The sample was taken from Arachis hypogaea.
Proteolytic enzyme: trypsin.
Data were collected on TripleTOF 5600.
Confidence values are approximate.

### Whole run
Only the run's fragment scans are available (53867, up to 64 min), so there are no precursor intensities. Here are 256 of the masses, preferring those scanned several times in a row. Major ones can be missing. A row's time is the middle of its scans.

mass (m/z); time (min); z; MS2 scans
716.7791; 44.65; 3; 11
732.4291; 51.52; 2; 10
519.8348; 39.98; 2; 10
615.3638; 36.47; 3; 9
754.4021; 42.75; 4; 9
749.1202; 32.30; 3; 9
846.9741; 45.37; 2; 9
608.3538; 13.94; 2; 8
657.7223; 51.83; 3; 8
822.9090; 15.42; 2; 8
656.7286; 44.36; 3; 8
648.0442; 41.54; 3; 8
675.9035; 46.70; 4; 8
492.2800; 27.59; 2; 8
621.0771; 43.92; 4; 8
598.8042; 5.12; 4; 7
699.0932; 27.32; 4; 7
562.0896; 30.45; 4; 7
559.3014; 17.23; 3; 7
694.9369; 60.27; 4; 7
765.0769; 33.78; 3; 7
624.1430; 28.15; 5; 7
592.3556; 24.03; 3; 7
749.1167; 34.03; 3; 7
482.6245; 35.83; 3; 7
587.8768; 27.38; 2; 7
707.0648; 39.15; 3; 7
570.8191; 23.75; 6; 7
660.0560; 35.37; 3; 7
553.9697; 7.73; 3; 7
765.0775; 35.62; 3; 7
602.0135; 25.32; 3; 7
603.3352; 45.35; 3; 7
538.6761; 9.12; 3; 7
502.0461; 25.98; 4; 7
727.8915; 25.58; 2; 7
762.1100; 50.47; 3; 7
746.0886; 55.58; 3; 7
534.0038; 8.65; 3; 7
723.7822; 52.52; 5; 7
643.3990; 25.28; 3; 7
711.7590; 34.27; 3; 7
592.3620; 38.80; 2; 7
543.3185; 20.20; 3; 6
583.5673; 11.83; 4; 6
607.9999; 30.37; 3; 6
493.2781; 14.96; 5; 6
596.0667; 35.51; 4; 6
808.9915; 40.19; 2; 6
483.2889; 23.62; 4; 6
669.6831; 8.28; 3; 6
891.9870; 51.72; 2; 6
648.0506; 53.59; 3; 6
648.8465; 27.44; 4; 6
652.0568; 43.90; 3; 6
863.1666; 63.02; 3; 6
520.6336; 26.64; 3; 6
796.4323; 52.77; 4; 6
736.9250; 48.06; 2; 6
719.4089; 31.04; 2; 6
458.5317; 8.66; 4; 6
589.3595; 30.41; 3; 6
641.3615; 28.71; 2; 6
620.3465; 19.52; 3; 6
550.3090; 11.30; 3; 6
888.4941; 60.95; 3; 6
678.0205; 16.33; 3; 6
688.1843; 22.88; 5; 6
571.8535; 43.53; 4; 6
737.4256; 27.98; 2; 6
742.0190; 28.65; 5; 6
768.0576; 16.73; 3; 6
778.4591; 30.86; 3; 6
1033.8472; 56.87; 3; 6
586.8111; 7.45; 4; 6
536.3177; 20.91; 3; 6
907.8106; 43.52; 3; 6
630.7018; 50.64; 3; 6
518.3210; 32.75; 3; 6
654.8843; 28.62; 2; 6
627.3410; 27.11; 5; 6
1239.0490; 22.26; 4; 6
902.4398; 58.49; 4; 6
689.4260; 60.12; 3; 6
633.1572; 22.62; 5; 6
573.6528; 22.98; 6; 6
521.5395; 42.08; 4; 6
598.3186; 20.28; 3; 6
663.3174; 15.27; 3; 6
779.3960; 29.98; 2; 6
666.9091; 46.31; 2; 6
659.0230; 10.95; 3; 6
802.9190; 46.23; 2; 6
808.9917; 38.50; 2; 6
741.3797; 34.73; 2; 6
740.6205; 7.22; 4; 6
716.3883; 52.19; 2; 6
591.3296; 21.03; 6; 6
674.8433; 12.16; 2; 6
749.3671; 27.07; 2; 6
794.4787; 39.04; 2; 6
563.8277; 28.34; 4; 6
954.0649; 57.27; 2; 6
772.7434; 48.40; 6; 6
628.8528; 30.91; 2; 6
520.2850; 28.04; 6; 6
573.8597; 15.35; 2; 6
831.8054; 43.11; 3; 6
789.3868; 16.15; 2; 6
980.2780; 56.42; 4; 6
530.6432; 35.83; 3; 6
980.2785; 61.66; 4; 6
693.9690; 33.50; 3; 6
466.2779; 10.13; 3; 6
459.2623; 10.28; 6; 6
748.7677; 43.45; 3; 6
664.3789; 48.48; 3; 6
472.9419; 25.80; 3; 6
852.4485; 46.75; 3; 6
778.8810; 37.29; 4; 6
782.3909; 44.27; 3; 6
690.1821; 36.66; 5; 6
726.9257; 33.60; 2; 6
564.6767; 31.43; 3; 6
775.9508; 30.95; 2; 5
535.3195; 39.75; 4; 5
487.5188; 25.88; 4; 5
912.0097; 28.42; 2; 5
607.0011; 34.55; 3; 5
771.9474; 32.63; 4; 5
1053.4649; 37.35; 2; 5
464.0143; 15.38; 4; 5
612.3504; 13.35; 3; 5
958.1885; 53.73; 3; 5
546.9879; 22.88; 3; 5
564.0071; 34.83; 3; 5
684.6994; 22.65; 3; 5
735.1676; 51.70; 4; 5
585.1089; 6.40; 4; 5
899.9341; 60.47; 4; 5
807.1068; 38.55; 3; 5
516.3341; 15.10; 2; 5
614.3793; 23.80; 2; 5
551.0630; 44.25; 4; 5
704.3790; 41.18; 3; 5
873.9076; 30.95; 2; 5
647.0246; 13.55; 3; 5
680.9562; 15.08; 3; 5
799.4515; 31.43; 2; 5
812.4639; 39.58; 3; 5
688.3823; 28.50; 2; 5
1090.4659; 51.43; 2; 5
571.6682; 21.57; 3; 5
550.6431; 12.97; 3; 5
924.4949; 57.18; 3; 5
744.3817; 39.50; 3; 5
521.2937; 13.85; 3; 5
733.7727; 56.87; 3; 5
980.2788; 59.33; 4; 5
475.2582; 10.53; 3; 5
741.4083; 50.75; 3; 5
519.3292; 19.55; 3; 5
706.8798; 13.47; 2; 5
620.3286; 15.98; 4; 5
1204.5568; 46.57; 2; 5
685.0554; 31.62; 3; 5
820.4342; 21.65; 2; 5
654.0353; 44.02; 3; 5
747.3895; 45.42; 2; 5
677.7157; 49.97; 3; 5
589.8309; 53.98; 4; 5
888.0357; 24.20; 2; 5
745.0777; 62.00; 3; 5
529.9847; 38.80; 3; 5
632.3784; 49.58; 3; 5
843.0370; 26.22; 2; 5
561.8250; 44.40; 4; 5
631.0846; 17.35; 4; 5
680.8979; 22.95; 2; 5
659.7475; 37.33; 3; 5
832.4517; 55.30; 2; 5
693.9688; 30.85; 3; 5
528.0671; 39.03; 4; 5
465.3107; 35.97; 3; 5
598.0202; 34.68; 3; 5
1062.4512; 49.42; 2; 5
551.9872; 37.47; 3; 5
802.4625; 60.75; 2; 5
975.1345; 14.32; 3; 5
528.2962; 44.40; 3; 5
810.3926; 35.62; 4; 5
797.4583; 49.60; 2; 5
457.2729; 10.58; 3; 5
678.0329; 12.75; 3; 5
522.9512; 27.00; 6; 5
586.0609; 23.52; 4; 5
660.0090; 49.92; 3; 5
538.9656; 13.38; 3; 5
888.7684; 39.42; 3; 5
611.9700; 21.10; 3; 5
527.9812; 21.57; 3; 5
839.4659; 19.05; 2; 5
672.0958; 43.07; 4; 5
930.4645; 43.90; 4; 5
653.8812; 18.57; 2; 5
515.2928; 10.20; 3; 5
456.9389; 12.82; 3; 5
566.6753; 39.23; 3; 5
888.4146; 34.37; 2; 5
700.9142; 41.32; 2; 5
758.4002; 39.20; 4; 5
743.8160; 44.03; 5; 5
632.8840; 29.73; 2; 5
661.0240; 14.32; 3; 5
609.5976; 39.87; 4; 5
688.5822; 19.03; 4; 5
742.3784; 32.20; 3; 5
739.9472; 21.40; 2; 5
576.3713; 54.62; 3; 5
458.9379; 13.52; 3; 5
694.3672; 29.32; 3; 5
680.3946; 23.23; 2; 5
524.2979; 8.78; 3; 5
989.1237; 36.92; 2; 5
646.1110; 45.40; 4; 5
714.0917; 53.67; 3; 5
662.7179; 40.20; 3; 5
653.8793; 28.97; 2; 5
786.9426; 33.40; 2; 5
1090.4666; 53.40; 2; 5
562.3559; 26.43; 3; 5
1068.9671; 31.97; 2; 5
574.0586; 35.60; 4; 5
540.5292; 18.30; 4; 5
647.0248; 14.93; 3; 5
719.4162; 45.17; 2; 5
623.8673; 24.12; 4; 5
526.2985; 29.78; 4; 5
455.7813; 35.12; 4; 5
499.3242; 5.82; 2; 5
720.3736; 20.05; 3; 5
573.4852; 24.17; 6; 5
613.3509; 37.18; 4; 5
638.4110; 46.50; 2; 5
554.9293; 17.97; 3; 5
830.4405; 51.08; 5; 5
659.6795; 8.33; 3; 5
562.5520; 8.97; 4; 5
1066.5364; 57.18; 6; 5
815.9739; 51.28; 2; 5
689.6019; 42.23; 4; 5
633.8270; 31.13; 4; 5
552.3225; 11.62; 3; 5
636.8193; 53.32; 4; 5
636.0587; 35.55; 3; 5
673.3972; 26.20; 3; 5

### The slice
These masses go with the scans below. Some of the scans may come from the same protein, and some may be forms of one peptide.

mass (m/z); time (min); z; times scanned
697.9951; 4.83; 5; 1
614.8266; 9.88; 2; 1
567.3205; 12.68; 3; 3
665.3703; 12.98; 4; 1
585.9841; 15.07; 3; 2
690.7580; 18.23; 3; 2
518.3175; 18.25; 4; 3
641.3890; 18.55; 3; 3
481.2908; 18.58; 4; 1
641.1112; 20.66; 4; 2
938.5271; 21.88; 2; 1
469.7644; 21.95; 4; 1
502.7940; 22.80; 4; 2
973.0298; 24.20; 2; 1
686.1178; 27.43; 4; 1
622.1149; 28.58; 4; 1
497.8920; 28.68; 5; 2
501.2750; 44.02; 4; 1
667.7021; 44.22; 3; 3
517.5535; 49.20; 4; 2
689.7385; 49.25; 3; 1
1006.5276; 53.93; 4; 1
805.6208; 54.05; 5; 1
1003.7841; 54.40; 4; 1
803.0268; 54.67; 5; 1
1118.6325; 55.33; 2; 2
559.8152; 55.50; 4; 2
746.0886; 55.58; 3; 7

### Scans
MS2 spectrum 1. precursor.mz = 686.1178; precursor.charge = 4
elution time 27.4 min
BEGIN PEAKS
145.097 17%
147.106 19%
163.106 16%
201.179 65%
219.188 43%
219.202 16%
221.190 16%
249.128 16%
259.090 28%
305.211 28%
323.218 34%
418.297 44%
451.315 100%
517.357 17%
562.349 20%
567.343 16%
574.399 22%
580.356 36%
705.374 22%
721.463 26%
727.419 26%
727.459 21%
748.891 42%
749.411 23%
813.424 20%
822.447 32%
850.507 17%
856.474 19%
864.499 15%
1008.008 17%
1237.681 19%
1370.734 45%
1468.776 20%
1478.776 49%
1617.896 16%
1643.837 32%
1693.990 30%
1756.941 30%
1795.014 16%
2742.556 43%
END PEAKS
What it could be:
1. (+304.21)-K(+304.21)NEEEGGGSFLEEFEK(+304.21) [99%]
Fragment matches: 305.211 intact tag, 451.315 y1, 562.349 y2-H2O, 580.356 y2, 705.374 b8++, 727.419 y3, 748.891 b9++, 813.424 b10-H2O++, 856.474 y4, 1008.008 b13++, 1478.776 b9-H2O, 1643.837 b10, 1756.941 b11

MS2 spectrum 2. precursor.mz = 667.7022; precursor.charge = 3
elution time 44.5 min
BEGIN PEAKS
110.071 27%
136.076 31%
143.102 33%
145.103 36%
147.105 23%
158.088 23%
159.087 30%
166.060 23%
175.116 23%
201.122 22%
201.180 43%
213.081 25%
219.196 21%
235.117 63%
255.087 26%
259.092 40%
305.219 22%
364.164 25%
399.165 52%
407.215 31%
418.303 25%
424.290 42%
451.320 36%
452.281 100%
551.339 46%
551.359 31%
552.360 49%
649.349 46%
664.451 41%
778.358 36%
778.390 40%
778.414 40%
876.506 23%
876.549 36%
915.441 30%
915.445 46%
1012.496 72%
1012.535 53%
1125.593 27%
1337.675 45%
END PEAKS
What it could be:
1. (+304.21)-FVLPDLPHELEMTR [99%]
Fragment matches: 110.071 imm(H), 175.116 y1, 305.219 intact tag, 364.164 internal-PHE, 407.215 y3, 424.290 a1, 452.281 b1, 551.359 b2, 649.349 y5, 664.451 b3, 778.390 y6, 876.506 b5, 915.441 y7, 1012.496 y8, 1125.593 y9, 1337.675 y11

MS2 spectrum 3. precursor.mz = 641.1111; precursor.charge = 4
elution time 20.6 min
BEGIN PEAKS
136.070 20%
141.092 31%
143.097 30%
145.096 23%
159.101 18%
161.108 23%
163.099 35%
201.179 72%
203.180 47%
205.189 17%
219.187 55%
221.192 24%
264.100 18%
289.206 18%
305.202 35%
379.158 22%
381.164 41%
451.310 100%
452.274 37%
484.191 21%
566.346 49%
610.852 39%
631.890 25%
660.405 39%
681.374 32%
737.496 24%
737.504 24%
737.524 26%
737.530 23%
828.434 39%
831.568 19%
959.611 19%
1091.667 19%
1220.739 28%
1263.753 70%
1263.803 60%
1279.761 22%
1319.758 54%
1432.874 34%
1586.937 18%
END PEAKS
What it could be:
1. (+304.21)-K(+304.21)PQEEVIATEFDDK(+304.21) [99%]
Fragment matches: 451.310 y1, 566.346 y2, 610.852 b5++, 660.405 b6++, 681.374 y3, 737.504 b1, 828.434 y4, 1091.667 b4, 1319.758 b6, 1432.874 b7, 1586.937 b9-H2O

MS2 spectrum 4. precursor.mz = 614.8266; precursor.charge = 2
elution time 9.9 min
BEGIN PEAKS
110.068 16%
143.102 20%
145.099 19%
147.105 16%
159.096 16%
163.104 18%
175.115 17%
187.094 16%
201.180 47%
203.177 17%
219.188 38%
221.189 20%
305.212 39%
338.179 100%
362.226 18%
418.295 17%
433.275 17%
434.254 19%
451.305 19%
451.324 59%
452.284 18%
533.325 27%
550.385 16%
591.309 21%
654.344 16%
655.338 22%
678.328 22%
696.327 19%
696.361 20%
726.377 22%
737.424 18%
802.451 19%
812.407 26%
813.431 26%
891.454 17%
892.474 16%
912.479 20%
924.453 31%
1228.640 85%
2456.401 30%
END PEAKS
What it could be: no confident match

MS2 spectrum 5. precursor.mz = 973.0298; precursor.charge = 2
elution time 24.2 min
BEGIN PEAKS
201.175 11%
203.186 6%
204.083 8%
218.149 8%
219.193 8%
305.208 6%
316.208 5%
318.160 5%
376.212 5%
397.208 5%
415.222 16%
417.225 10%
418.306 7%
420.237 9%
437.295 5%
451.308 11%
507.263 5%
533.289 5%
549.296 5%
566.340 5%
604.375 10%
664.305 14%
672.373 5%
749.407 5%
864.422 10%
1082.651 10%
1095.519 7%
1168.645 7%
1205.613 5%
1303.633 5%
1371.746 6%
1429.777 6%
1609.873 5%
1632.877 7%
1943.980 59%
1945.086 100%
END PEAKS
What it could be:
1. (+304.21)-DEDISPFTAVDK(+304.21) [90%]
Fragment matches: 420.237 b1, 566.340 y2, 664.305 b3, 864.422 b5, 1168.645 y8

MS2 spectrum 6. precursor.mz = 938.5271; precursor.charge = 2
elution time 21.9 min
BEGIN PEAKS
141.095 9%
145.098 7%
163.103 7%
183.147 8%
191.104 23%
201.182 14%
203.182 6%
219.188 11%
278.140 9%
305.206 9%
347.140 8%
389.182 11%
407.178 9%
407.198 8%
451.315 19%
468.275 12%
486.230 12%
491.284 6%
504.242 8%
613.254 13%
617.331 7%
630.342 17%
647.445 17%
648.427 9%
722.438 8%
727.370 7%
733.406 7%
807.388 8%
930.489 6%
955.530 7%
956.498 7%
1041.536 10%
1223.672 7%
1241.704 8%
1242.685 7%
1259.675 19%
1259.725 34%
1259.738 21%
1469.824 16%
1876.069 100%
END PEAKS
What it could be:
1. (+304.21)-YMGANISLSPSK(+304.21) [85%]
Fragment matches: 451.315 y1, 468.275 b1, 722.438 y4, 727.370 b4, 1041.536 b7, 1259.725 y10-H2O

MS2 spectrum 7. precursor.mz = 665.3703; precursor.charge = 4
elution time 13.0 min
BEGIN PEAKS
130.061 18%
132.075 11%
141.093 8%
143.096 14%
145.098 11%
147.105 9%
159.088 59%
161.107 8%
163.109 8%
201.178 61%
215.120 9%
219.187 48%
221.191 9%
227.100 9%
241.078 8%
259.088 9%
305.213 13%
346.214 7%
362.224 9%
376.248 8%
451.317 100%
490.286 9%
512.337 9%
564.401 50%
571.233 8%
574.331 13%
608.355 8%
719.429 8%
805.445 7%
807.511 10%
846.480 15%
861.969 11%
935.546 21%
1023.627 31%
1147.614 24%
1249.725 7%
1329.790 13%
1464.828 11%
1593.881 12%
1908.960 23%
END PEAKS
What it could be:
1. (+304.21)-GQTK(+304.21)PESQEEEGWLK(+304.21) [99%]
Fragment matches: 305.213 intact tag, 451.317 y1, 490.286 b2, 564.401 y2, 571.233 internal-PESQE, 807.511 y4, 861.969 b10++, 1023.627 b4, 1249.725 b6, 1464.828 b8, 1593.881 b9, 1908.960 b12

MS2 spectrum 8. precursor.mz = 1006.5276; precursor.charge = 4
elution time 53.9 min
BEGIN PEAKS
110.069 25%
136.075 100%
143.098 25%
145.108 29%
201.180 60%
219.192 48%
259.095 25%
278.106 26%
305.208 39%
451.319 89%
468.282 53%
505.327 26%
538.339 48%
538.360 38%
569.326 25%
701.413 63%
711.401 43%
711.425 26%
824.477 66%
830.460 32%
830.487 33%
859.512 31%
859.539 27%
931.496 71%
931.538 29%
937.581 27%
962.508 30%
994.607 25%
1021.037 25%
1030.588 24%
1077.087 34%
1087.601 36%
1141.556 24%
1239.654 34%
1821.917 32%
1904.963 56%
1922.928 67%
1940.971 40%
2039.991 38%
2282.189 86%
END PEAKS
What it could be:
1. (+304.21)-YTAALLGYGEEHETTVLELTYNYGVTEYSK(+304.21) [99%]
Fragment matches: 110.069 imm(H), 136.075 imm(Y), 259.095 internal-EE, 451.319 y1, 468.282 b1, 538.360 y2, 569.326 b2, 701.413 y3, 711.401 b4, 824.477 b5, 830.460 y4, 931.496 y5, 937.581 b6, 1030.588 y6, 1087.601 y7, 1141.556 b18++, 1239.654 b20-H2O++, 1821.917 b14-H2O, 1922.928 b15-H2O, 1940.971 b15, 2039.991 b16, 2282.189 b18

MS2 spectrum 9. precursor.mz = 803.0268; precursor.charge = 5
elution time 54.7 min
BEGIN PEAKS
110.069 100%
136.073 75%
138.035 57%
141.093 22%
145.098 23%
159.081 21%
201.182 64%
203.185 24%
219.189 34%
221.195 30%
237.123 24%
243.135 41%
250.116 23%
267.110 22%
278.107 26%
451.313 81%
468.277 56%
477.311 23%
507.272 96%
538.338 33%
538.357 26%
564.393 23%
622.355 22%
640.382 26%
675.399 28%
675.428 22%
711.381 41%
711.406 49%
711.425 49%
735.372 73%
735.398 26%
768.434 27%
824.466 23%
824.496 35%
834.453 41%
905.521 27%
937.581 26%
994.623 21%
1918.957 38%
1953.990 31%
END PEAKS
What it could be:
1. (+304.21)-YTAALLGYAEEHETTVLELTYNYGVTEHSK(+304.21) [60%]
Fragment matches: 110.069 imm(H), 136.073 imm(Y), 451.313 y1, 468.277 b1, 538.357 y2, 622.355 b3-H2O, 675.399 y3, 711.406 b4, 824.496 b5, 905.521 y5, 937.581 b6

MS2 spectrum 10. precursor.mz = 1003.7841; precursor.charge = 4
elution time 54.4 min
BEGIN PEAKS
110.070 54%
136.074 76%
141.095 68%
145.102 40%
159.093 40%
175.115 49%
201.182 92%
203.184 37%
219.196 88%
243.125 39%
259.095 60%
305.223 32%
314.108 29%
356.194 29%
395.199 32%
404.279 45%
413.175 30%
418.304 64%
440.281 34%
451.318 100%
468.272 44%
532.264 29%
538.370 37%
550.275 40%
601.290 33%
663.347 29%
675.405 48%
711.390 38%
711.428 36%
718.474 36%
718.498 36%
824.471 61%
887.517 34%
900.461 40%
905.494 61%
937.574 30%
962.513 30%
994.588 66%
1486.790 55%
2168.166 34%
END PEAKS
What it could be:
1. (+304.21)-YTAALLGYAEEHETTVLELTYNYGVTEHSK(+304.21) as its M+1 isotope [85%]
2. (+304.21)-YTAALLGYAEEHETTVLELTYN(+0.98)YGVTEHSK(+304.21) [5%]
Fragment matches (first sequence): 110.070 imm(H), 136.074 imm(Y), 440.281 a1, 451.318 y1, 468.272 b1, 675.405 y3, 711.390 b4, 824.471 b5, 905.494 y5, 937.574 b6, 994.588 b7, 1486.790 b11

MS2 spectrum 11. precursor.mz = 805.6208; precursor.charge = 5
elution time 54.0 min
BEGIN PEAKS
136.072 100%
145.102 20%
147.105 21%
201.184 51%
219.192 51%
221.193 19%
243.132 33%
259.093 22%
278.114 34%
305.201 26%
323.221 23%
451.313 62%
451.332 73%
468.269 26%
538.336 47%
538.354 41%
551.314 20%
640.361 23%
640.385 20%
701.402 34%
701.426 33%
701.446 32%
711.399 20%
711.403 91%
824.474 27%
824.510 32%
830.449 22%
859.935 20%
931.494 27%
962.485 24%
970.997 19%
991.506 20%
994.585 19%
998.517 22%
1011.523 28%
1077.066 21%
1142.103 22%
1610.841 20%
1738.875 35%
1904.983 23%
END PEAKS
What it could be:
1. (+304.21)-YTAALLGYGEEHETTVLELTYNYGVTEYSK(+304.21) as its M+1 isotope [75%]
2. (+304.21)-YTAALLGYGEEHETTVLELTYN(+0.98)YGVTEYSK(+304.21) [15%]
Fragment matches (first sequence): 278.114 internal-GYG, 451.313 y1, 468.269 b1, 538.354 y2, 551.314 b2-H2O, 640.361 b3, 701.402 y3, 711.399 b4, 824.474 b5, 830.449 y4, 931.494 y5, 970.997 b15++, 994.585 b7, 1011.523 b16-H2O++, 1077.066 b17++, 1738.875 b13

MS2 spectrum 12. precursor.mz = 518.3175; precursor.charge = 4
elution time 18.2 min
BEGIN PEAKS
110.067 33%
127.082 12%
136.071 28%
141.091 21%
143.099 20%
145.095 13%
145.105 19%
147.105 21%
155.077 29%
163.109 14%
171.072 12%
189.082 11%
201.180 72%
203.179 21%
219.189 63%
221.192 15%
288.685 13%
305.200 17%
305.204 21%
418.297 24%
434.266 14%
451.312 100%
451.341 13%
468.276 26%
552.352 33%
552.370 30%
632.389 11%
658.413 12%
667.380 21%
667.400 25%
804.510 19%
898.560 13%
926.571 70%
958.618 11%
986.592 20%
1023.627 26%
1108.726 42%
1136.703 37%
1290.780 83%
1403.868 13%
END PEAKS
What it could be:
1. (+304.21)-ITRPPGPIPGIN(+0.98)TK(+304.21) [95%]
2. (+304.21)-ITRPPGPIPGINTK(+304.21) as its M+1 isotope [5%]
Fragment matches (first sequence): 418.297 b1, 451.312 y1, 552.370 y2, 658.413 b3-NH3, 667.400 y3, 926.571 b6, 1023.627 b7, 1136.703 b8, 1290.780 b10, 1403.868 b11

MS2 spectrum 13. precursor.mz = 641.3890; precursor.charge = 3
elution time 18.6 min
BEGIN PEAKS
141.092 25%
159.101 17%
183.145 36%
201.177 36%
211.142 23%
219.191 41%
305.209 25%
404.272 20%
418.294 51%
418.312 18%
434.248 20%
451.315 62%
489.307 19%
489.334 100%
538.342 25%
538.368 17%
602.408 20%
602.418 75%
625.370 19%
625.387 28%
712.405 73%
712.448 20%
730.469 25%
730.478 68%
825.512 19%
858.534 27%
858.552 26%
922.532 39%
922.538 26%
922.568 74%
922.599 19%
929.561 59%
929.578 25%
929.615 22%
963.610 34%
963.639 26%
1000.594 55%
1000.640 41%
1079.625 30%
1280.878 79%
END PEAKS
What it could be:
1. (+304.21)-LALQQAAPLSSSK(+304.21) [99%]
Fragment matches: 211.142 internal-PL, 418.294 b1, 451.315 y1, 489.334 b2, 538.342 y2, 602.418 b3, 625.387 y3, 712.405 y4, 730.478 b4, 825.512 y5, 858.534 b5, 922.538 y6, 929.578 b6, 1000.594 b7

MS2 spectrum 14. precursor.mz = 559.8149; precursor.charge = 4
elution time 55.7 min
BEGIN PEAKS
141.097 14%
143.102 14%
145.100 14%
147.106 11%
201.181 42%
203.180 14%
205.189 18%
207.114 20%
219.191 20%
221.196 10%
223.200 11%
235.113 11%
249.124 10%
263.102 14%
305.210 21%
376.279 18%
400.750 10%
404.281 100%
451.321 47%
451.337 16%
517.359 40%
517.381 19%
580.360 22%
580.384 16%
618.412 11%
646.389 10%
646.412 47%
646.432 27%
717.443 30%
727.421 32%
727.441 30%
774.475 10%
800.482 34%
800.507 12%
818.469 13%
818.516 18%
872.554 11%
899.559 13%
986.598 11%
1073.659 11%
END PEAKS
What it could be:
1. (+304.21)-VLEATVSSFDGVFEK(+304.21) [99%]
Fragment matches: 263.102 internal-FD, 305.210 intact tag, 376.279 a1, 404.281 b1, 451.321 y1, 517.359 b2, 580.360 y2, 618.412 a3, 646.412 b3, 717.443 b4, 727.421 y3, 800.482 b5-H2O, 899.559 b6-H2O, 986.598 b7-H2O

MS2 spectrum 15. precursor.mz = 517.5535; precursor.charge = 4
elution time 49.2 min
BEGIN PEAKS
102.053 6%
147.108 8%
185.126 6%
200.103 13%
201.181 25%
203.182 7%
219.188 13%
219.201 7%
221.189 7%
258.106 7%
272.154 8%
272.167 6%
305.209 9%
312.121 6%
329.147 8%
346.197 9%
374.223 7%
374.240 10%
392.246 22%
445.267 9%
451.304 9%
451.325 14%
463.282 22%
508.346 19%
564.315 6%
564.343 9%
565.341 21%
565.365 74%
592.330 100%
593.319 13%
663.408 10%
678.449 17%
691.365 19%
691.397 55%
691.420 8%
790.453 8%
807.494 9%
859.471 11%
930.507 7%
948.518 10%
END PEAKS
What it could be:
1. (+304.21)-SAEVVSAIAQELGGK(+304.21) [99%]
Fragment matches: 200.103 internal-AQ, 329.147 internal-AQE, 392.246 b1, 445.267 b2-H2O, 451.325 y1, 463.282 b2, 508.346 y2, 564.343 a3, 565.365 y3, 592.330 b3, 678.449 y4, 691.397 b4, 790.453 b5, 807.494 y5, 948.518 b7

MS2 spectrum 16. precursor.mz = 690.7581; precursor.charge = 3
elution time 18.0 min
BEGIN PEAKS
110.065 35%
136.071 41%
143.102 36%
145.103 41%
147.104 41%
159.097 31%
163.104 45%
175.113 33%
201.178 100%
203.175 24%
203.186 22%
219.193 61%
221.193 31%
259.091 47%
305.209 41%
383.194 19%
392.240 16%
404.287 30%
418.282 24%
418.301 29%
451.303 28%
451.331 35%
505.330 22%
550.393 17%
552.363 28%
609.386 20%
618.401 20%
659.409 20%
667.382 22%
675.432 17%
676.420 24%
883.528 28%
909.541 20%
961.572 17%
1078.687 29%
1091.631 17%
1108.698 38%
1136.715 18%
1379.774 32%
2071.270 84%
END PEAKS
What it could be:
1. (+304.21)-ITRPPGPIPGIN(+0.98)TK(+304.21) [35%]
Fragment matches: 418.301 b1, 552.363 y2, 667.382 y3, 909.541 b6-NH3, 1136.715 b8

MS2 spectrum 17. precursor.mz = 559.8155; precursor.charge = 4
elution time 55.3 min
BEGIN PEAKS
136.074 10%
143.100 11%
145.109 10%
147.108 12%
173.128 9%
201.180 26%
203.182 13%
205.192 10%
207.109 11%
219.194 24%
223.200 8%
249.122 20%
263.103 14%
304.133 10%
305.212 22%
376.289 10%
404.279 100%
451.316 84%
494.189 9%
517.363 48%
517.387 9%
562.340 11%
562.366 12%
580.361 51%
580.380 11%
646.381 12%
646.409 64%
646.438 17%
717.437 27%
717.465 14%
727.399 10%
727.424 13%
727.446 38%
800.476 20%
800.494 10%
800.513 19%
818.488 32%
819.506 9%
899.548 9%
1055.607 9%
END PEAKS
The same precursor as scan 14 and at about the same time. Shared peaks include scan 14's b1, b2, b3, b4, y1, y2 and y3.
What it could be:
1. (+304.21)-VLEATVSSFDGVFEK(+304.21) [99%]
Fragment matches: 263.103 internal-FD, 305.212 intact tag, 404.279 b1, 451.316 y1, 517.363 b2, 580.361 y2, 646.409 b3, 717.437 b4, 727.424 y3, 800.476 b5-H2O, 818.488 b5, 899.548 b6-H2O

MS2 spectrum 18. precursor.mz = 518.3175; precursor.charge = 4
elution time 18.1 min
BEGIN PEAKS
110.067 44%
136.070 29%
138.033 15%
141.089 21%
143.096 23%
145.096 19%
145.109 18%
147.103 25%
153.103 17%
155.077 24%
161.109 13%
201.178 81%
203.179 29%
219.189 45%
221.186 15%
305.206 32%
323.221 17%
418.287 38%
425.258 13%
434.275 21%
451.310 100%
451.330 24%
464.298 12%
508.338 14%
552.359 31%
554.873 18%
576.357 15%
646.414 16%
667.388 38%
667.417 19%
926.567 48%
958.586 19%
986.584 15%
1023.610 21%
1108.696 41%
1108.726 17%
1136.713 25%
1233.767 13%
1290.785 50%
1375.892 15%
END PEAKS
Same precursor as scan 12 and at about the same time. The peaks in common include scan 12's b1, b6, b7, b8, b10, y1, y2 and y3.
What it could be:
1. (+304.21)-ITRPPGPIPGIN(+0.98)TK(+304.21) [98%]
Fragment matches: 418.287 b1, 451.310 y1, 552.359 y2, 667.388 y3, 926.567 b6, 1023.610 b7, 1136.713 b8, 1233.767 b9, 1290.785 b10

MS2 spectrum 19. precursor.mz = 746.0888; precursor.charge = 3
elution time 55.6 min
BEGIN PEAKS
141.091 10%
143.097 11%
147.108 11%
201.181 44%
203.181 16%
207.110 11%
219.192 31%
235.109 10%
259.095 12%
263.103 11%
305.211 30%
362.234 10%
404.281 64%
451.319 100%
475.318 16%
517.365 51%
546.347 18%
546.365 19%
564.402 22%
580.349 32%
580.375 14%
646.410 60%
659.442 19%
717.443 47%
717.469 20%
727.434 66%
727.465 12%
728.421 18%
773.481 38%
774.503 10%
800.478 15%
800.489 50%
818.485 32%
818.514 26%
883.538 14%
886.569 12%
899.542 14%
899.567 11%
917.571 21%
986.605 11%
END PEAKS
Same neutral mass as scan 17, in a different charge state and at about the same time. The peaks in common include scan 17's b1, b2, b3, b4, b5, y1 and y3.
What it could be:
1. (+304.21)-VLEATVSSFDGVFEK(+304.21) [99%]
Fragment matches: 235.109 internal-SF, 263.103 internal-FD, 305.211 intact tag, 404.281 b1, 451.319 y1, 517.365 b2, 646.410 b3, 717.443 b4, 727.434 y3, 800.478 b5-H2O, 818.485 b5, 899.542 b6-H2O, 917.571 b6

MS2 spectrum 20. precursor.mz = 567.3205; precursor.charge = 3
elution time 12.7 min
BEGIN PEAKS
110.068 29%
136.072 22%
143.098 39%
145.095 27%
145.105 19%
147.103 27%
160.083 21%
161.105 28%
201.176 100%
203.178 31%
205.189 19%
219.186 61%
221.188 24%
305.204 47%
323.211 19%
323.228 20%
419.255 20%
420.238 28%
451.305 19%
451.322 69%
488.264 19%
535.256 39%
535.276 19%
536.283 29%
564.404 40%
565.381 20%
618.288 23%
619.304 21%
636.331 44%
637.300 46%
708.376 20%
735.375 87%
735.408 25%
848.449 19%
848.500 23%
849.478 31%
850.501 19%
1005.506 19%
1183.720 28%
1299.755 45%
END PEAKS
What it could be:
1. (+304.21)-GGVTEEQMLK(+304.21) [90%]
Fragment matches: 419.255 b2, 451.322 y1, 564.404 y2, 1005.506 b7

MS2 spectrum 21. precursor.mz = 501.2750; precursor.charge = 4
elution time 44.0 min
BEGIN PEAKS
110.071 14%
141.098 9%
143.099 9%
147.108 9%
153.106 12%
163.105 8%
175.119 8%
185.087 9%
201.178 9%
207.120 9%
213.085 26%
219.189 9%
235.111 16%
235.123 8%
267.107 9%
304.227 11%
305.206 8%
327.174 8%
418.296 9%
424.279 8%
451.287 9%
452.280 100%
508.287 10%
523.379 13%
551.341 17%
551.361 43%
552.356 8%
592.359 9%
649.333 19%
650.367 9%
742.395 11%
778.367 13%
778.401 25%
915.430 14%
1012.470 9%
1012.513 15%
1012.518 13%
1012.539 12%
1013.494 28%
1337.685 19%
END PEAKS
What it could be:
1. (+304.21)-FVLPDLPHELEMTR as its M+1 isotope [99%]
Fragment matches: 110.071 imm(H), 175.119 y1, 424.279 a1, 452.280 b1, 551.341 b2, 649.333 y5, 778.367 y6, 915.430 y7, 1012.470 y8

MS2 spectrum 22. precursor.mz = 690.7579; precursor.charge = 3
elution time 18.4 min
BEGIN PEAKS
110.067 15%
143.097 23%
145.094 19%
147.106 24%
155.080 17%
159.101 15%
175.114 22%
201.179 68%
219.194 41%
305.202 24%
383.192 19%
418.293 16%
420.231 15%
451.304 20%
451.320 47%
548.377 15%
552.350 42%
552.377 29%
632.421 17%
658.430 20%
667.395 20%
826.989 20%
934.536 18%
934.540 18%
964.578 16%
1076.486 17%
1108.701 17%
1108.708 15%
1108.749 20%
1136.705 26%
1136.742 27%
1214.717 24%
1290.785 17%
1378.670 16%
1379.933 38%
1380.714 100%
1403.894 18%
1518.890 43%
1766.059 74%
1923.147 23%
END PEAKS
Same neutral mass as scan 12, at another charge and at about the same time. Shared peaks include scan 12's b1, b8, b10, b11, y1 and y3.
What it could be:
1. (+304.21)-ITRPPGPIPGIN(+0.98)TK(+304.21) [55%]
Fragment matches: 383.192 internal-PGIN(+0.98), 418.293 b1, 451.320 y1, 658.430 b3-NH3, 667.395 y3, 826.989 y13++, 934.540 y6, 1108.708 a8, 1136.705 b8, 1290.785 b10, 1403.894 b11, 1518.890 b12

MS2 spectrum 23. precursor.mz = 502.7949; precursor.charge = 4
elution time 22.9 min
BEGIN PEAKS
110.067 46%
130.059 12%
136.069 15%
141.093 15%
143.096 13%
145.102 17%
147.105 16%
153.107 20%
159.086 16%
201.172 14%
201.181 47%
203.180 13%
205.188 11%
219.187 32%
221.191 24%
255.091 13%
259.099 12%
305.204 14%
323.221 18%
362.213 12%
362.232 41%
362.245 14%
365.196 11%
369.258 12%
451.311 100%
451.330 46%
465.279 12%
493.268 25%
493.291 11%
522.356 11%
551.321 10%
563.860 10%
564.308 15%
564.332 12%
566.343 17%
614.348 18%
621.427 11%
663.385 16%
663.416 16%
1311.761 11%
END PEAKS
What it could be:
1. (+304.21)-GMALGMVHQLPDK(+304.21) as its M+3 isotope [98%]
Fragment matches: 362.232 b1, 451.311 y1, 465.279 a2, 493.268 b2, 564.308 b3, 566.343 y2, 663.385 y3

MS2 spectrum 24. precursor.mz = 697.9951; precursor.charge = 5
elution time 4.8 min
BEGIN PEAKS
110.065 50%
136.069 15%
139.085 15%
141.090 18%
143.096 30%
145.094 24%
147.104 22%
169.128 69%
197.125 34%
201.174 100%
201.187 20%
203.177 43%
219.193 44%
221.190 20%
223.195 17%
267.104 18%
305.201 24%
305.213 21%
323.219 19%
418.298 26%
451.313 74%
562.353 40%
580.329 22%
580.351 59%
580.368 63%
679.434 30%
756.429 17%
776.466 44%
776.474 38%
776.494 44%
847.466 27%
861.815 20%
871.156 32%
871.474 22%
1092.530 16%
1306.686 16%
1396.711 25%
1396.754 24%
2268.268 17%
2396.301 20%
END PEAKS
What it could be:
1. (+304.21)-IGHK(+304.21)K(+304.21)EEEHHEESGAVPVEK(+304.21) [90%]
Fragment matches: 305.213 intact tag, 418.298 b1, 451.313 y1, 562.353 y2-H2O, 580.368 y2, 679.434 y3, 756.429 b11+++, 776.474 y4, 847.466 b14+++, 2396.301 b12

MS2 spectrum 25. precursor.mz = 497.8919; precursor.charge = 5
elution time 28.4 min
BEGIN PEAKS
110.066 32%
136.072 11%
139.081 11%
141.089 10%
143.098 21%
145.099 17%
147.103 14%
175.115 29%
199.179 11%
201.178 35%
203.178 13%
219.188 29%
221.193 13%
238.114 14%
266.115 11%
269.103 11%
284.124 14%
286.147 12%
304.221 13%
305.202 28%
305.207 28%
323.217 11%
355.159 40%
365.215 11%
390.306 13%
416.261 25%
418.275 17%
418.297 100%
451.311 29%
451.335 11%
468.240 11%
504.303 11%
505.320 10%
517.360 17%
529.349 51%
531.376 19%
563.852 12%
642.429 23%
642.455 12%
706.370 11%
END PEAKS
What it could be:
1. (+304.21)-ILQVADMHFADGK(+304.21)K(+304.21) [90%]
Fragment matches: 390.306 a1, 418.297 b1, 451.311 y1, 531.376 b2, 563.852 y5++

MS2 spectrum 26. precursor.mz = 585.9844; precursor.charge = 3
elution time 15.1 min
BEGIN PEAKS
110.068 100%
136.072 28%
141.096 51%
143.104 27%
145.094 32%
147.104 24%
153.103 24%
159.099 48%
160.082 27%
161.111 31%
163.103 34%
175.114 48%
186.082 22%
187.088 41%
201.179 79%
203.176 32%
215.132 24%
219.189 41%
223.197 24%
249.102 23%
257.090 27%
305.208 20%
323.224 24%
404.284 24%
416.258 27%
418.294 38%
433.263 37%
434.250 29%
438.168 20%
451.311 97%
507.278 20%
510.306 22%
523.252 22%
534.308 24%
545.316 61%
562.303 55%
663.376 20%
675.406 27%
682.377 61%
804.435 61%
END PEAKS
What it could be:
1. (+304.21)-QELEAAQHELQR [99%]
Fragment matches: 110.068 imm(H), 305.208 intact tag, 416.258 y3, 433.263 b1, 534.308 a2, 562.303 b2, 675.406 b3, 682.377 y5, 804.435 b4

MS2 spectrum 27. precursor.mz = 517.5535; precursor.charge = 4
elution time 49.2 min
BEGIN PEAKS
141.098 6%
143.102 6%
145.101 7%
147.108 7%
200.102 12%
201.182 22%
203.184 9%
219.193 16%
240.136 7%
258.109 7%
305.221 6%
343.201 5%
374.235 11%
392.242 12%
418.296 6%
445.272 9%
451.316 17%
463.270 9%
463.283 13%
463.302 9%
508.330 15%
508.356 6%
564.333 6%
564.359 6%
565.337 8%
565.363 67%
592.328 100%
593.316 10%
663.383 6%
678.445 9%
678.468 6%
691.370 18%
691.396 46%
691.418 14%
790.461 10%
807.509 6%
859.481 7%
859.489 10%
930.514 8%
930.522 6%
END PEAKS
Same precursor as scan 15 and at about the same time. The peaks in common include scan 15's b1, b2, b3, b4, b5, y1, y3 and y4.
What it could be:
1. (+304.21)-SAEVVSAIAQELGGK(+304.21) [99%]
Fragment matches: 200.102 internal-AQ, 258.109 internal-QE, 343.201 internal-SAIA, 392.242 b1, 445.272 b2-H2O, 451.316 y1, 463.283 b2, 508.330 y2, 564.333 a3, 565.363 y3, 592.328 b3, 678.445 y4, 691.396 b4, 790.461 b5, 859.481 b6-H2O, 930.522 b7-H2O

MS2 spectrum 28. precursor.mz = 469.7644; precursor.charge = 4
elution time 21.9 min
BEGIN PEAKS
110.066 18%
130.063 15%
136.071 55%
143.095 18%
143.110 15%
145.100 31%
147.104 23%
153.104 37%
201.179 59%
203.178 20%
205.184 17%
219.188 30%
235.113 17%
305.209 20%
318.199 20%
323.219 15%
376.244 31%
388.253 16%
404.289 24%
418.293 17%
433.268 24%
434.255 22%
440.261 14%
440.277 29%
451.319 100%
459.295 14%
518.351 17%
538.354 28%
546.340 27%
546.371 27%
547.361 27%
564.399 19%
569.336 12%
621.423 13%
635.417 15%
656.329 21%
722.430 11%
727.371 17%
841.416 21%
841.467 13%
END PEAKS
The same neutral mass as scan 6, at another charge and at about the same time. Shared peaks include that scan's b4, y1 and y4.
What it could be:
1. (+304.21)-YMGANISLSPSK(+304.21) [90%]
Fragment matches: 305.209 intact tag, 318.199 y3++, 440.277 a1, 451.319 y1, 538.354 y2, 656.329 b3, 722.430 y4, 727.371 b4, 841.416 b5

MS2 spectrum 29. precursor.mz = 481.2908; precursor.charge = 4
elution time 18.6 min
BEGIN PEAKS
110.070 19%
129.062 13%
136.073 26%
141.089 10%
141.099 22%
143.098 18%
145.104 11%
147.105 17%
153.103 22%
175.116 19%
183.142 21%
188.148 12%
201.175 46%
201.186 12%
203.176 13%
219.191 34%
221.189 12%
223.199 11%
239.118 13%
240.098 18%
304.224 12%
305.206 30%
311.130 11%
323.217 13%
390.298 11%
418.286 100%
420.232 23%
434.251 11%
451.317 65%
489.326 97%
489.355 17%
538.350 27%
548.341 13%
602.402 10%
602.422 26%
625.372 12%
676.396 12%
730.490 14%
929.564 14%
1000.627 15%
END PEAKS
Same neutral mass as scan 13, in a different charge state and at about the same time. The peaks in common include scan 13's b2, b3, b4, b6, y1, y2 and y3.
What it could be:
1. (+304.21)-LALQQAAPLSSSK(+304.21) [99%]
Fragment matches: 390.298 a1, 451.317 y1, 489.326 b2, 538.350 y2, 602.422 b3, 625.372 y3, 730.490 b4, 929.564 b6, 1000.627 b7

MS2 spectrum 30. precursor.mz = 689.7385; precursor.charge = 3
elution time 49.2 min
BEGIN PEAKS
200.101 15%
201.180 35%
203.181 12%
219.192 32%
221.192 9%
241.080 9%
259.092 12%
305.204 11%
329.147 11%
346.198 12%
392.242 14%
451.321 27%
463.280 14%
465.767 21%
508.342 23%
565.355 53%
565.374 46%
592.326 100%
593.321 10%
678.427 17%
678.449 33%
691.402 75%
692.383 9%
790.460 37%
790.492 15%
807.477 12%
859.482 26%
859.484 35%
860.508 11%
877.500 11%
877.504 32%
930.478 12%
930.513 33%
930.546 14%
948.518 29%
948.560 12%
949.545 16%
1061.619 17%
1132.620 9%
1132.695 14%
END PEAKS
Same neutral mass as scan 15, in a different charge state and at about the same time. Recurring here: scan 15's b4, b5, b7, y1, y2, y3, y4 and y5.
What it could be:
1. (+304.21)-SAEVVSAIAQELGGK(+304.21) [99%]
Fragment matches: 329.147 internal-AQE, 392.242 b1, 451.321 y1, 463.280 b2, 508.342 y2, 565.355 y3, 592.326 b3, 678.449 y4, 691.402 b4, 790.460 b5, 807.477 y5, 859.482 b6-H2O, 877.500 b6, 930.513 b7-H2O, 948.518 b7, 1061.619 b8

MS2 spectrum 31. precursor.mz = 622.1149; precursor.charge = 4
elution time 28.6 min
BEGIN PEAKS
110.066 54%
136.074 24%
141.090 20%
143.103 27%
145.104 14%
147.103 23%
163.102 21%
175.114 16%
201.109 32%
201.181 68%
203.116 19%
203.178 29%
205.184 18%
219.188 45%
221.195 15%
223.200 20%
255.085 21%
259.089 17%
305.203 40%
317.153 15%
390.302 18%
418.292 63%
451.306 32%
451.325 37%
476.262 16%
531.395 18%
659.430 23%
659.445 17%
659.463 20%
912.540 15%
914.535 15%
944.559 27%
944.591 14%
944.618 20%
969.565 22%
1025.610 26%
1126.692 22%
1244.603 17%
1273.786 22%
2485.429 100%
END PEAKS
What it could be:
1. (+304.21)-ILQVADMHFADGK(+304.21)K(+304.21) [90%]
Fragment matches: 390.302 a1, 418.292 b1, 451.325 y1, 659.445 b3, 944.559 b6, 1126.692 y5, 1273.786 y6, 2485.429 parent

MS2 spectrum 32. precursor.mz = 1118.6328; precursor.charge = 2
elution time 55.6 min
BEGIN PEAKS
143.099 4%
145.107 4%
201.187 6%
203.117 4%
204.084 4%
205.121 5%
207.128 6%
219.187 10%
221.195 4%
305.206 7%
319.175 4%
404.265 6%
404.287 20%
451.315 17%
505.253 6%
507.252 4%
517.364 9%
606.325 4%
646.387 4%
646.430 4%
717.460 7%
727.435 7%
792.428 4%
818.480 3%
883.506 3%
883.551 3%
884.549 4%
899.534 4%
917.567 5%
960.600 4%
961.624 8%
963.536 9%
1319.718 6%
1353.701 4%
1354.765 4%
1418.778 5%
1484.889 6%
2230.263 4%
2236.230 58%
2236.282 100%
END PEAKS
The same neutral mass as scan 19, in a different charge state and at about the same time. Shared peaks include scan 19's b1, b2, b5, b6, y1 and y3.
What it could be:
1. (+304.21)-VLEATVSSFDGVFEK(+304.21) [99%]
Fragment matches: 404.287 b1, 451.315 y1, 517.364 b2, 727.435 y3, 818.480 b5, 883.506 y5, 899.534 b6-H2O, 917.567 b6, 1353.701 b10, 2236.230 parent

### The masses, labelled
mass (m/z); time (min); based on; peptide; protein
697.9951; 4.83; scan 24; (+304.21)-IGHK(+304.21)K(+304.21)EEEHHEESGAVPVEK(+304.21); Dehydrin (A0A445CFL9)
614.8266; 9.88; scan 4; unknown; -
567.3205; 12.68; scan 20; (+304.21)-GGVTEEQMLK(+304.21); Anthranilate phosphoribosyltransferase (A0A445DPT5)
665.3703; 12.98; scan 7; (+304.21)-GQTK(+304.21)PESQEEEGWLK(+304.21); Glycosyltransferase (A0A444ZAI1)
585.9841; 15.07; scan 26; (+304.21)-QELEAAQHELQR; Protein FLX-like 1 (A0A445CET0)
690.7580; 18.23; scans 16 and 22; (+304.21)-ITRPPGPIPGIN(+0.98)TK(+304.21) (uncertain); lactoylglutathione lyase (A0A445EL39), if the peptide is right
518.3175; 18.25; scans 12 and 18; (+304.21)-ITRPPGPIPGIN(+0.98)TK(+304.21); lactoylglutathione lyase (A0A445EL39)
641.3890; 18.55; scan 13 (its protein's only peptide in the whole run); (+304.21)-LALQQAAPLSSSK(+304.21); Protein argonaute (A0A445E4X2) (rests on one peptide)
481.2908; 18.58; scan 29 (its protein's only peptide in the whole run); (+304.21)-LALQQAAPLSSSK(+304.21); Protein argonaute (A0A445E4X2) (rests on one peptide)
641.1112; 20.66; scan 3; (+304.21)-K(+304.21)PQEEVIATEFDDK(+304.21); Dehydrin (A0A445CFL9)
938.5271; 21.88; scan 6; (+304.21)-YMGANISLSPSK(+304.21); Anthranilate phosphoribosyltransferase (A0A445DPT5)
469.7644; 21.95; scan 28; (+304.21)-YMGANISLSPSK(+304.21); Anthranilate phosphoribosyltransferase (A0A445DPT5)
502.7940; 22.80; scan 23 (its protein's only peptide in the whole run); (+304.21)-GMALGMVHQLPDK(+304.21) as its M+3 isotope; AAA+ ATPase domain-containing protein (A0A445BUG3) (rests on one peptide)
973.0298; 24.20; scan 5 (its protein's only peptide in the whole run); (+304.21)-DEDISPFTAVDK(+304.21); Replication factor C subunit 1 (A0A445E1D9) (rests on one peptide)
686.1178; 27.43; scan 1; (+304.21)-K(+304.21)NEEEGGGSFLEEFEK(+304.21); Glycosyltransferase (A0A444ZAI1)
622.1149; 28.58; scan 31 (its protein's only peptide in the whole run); (+304.21)-ILQVADMHFADGK(+304.21)K(+304.21); Calcineurin-like phosphoesterase domain-containing protein (A0A444YLN6) (rests on one peptide)
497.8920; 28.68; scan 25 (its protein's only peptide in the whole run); (+304.21)-ILQVADMHFADGK(+304.21)K(+304.21); Calcineurin-like phosphoesterase domain-containing protein (A0A444YLN6) (rests on one peptide)
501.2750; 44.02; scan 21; (+304.21)-FVLPDLPHELEMTR as its M+1 isotope; Glycosyltransferase (A0A444ZAI1)
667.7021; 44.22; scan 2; (+304.21)-FVLPDLPHELEMTR; Glycosyltransferase (A0A444ZAI1)
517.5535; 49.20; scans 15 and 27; (+304.21)-SAEVVSAIAQELGGK(+304.21); lactoylglutathione lyase (A0A445EL39)
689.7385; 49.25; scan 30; (+304.21)-SAEVVSAIAQELGGK(+304.21); lactoylglutathione lyase (A0A445EL39)
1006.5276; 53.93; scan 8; (+304.21)-YTAALLGYGEEHETTVLELTYNYGVTEYSK(+304.21); lactoylglutathione lyase (A0A445EL39)
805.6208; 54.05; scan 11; (+304.21)-YTAALLGYGEEHETTVLELTYNYGVTEYSK(+304.21) as its M+1 isotope (uncertain); lactoylglutathione lyase (A0A445EL39)
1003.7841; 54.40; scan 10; (+304.21)-YTAALLGYAEEHETTVLELTYNYGVTEHSK(+304.21) as its M+1 isotope; a variant or close relative of lactoylglutathione lyase (A0A445EL39)
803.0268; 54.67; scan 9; (+304.21)-YTAALLGYAEEHETTVLELTYNYGVTEHSK(+304.21) (uncertain); a variant or close relative of lactoylglutathione lyase (A0A445EL39), if the peptide is right
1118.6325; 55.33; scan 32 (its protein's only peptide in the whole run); (+304.21)-VLEATVSSFDGVFEK(+304.21); Thioredoxin-like protein Clot (A0A444Y1T0) (rests on one peptide)
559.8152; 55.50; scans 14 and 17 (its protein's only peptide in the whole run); (+304.21)-VLEATVSSFDGVFEK(+304.21); Thioredoxin-like protein Clot (A0A444Y1T0) (rests on one peptide)
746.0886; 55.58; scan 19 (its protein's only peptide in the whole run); (+304.21)-VLEATVSSFDGVFEK(+304.21); Thioredoxin-like protein Clot (A0A444Y1T0) (rests on one peptide)

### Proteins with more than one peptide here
- Scans 1, 2, 7 and 21: 3 peptides of Glycosyltransferase (Ahy_B05g079613, A0A444ZAI1). These scans cover residues 173-186, 261-275 and 321-336 of its 494 residues.
- Scans 3 and 24: 2 peptides of Dehydrin (Ahy_A07g036249, A0A445CFL9). These scans cover residues 37-50 and 108-127 of its 224 residues.
- Scans 6, 20 and 28: 2 peptides of Anthranilate phosphoribosyltransferase (Ahy_A03g011145, A0A445DPT5). These scans cover residues 339-360 of its 590 residues.
- Scans 8, 10, 11, 12, 15, 18, 27 and 30: 4 peptides of lactoylglutathione lyase (Ahy_A01g000788, A0A445EL39) or of its close relatives. Scans 9, 16 and 22 may belong here too.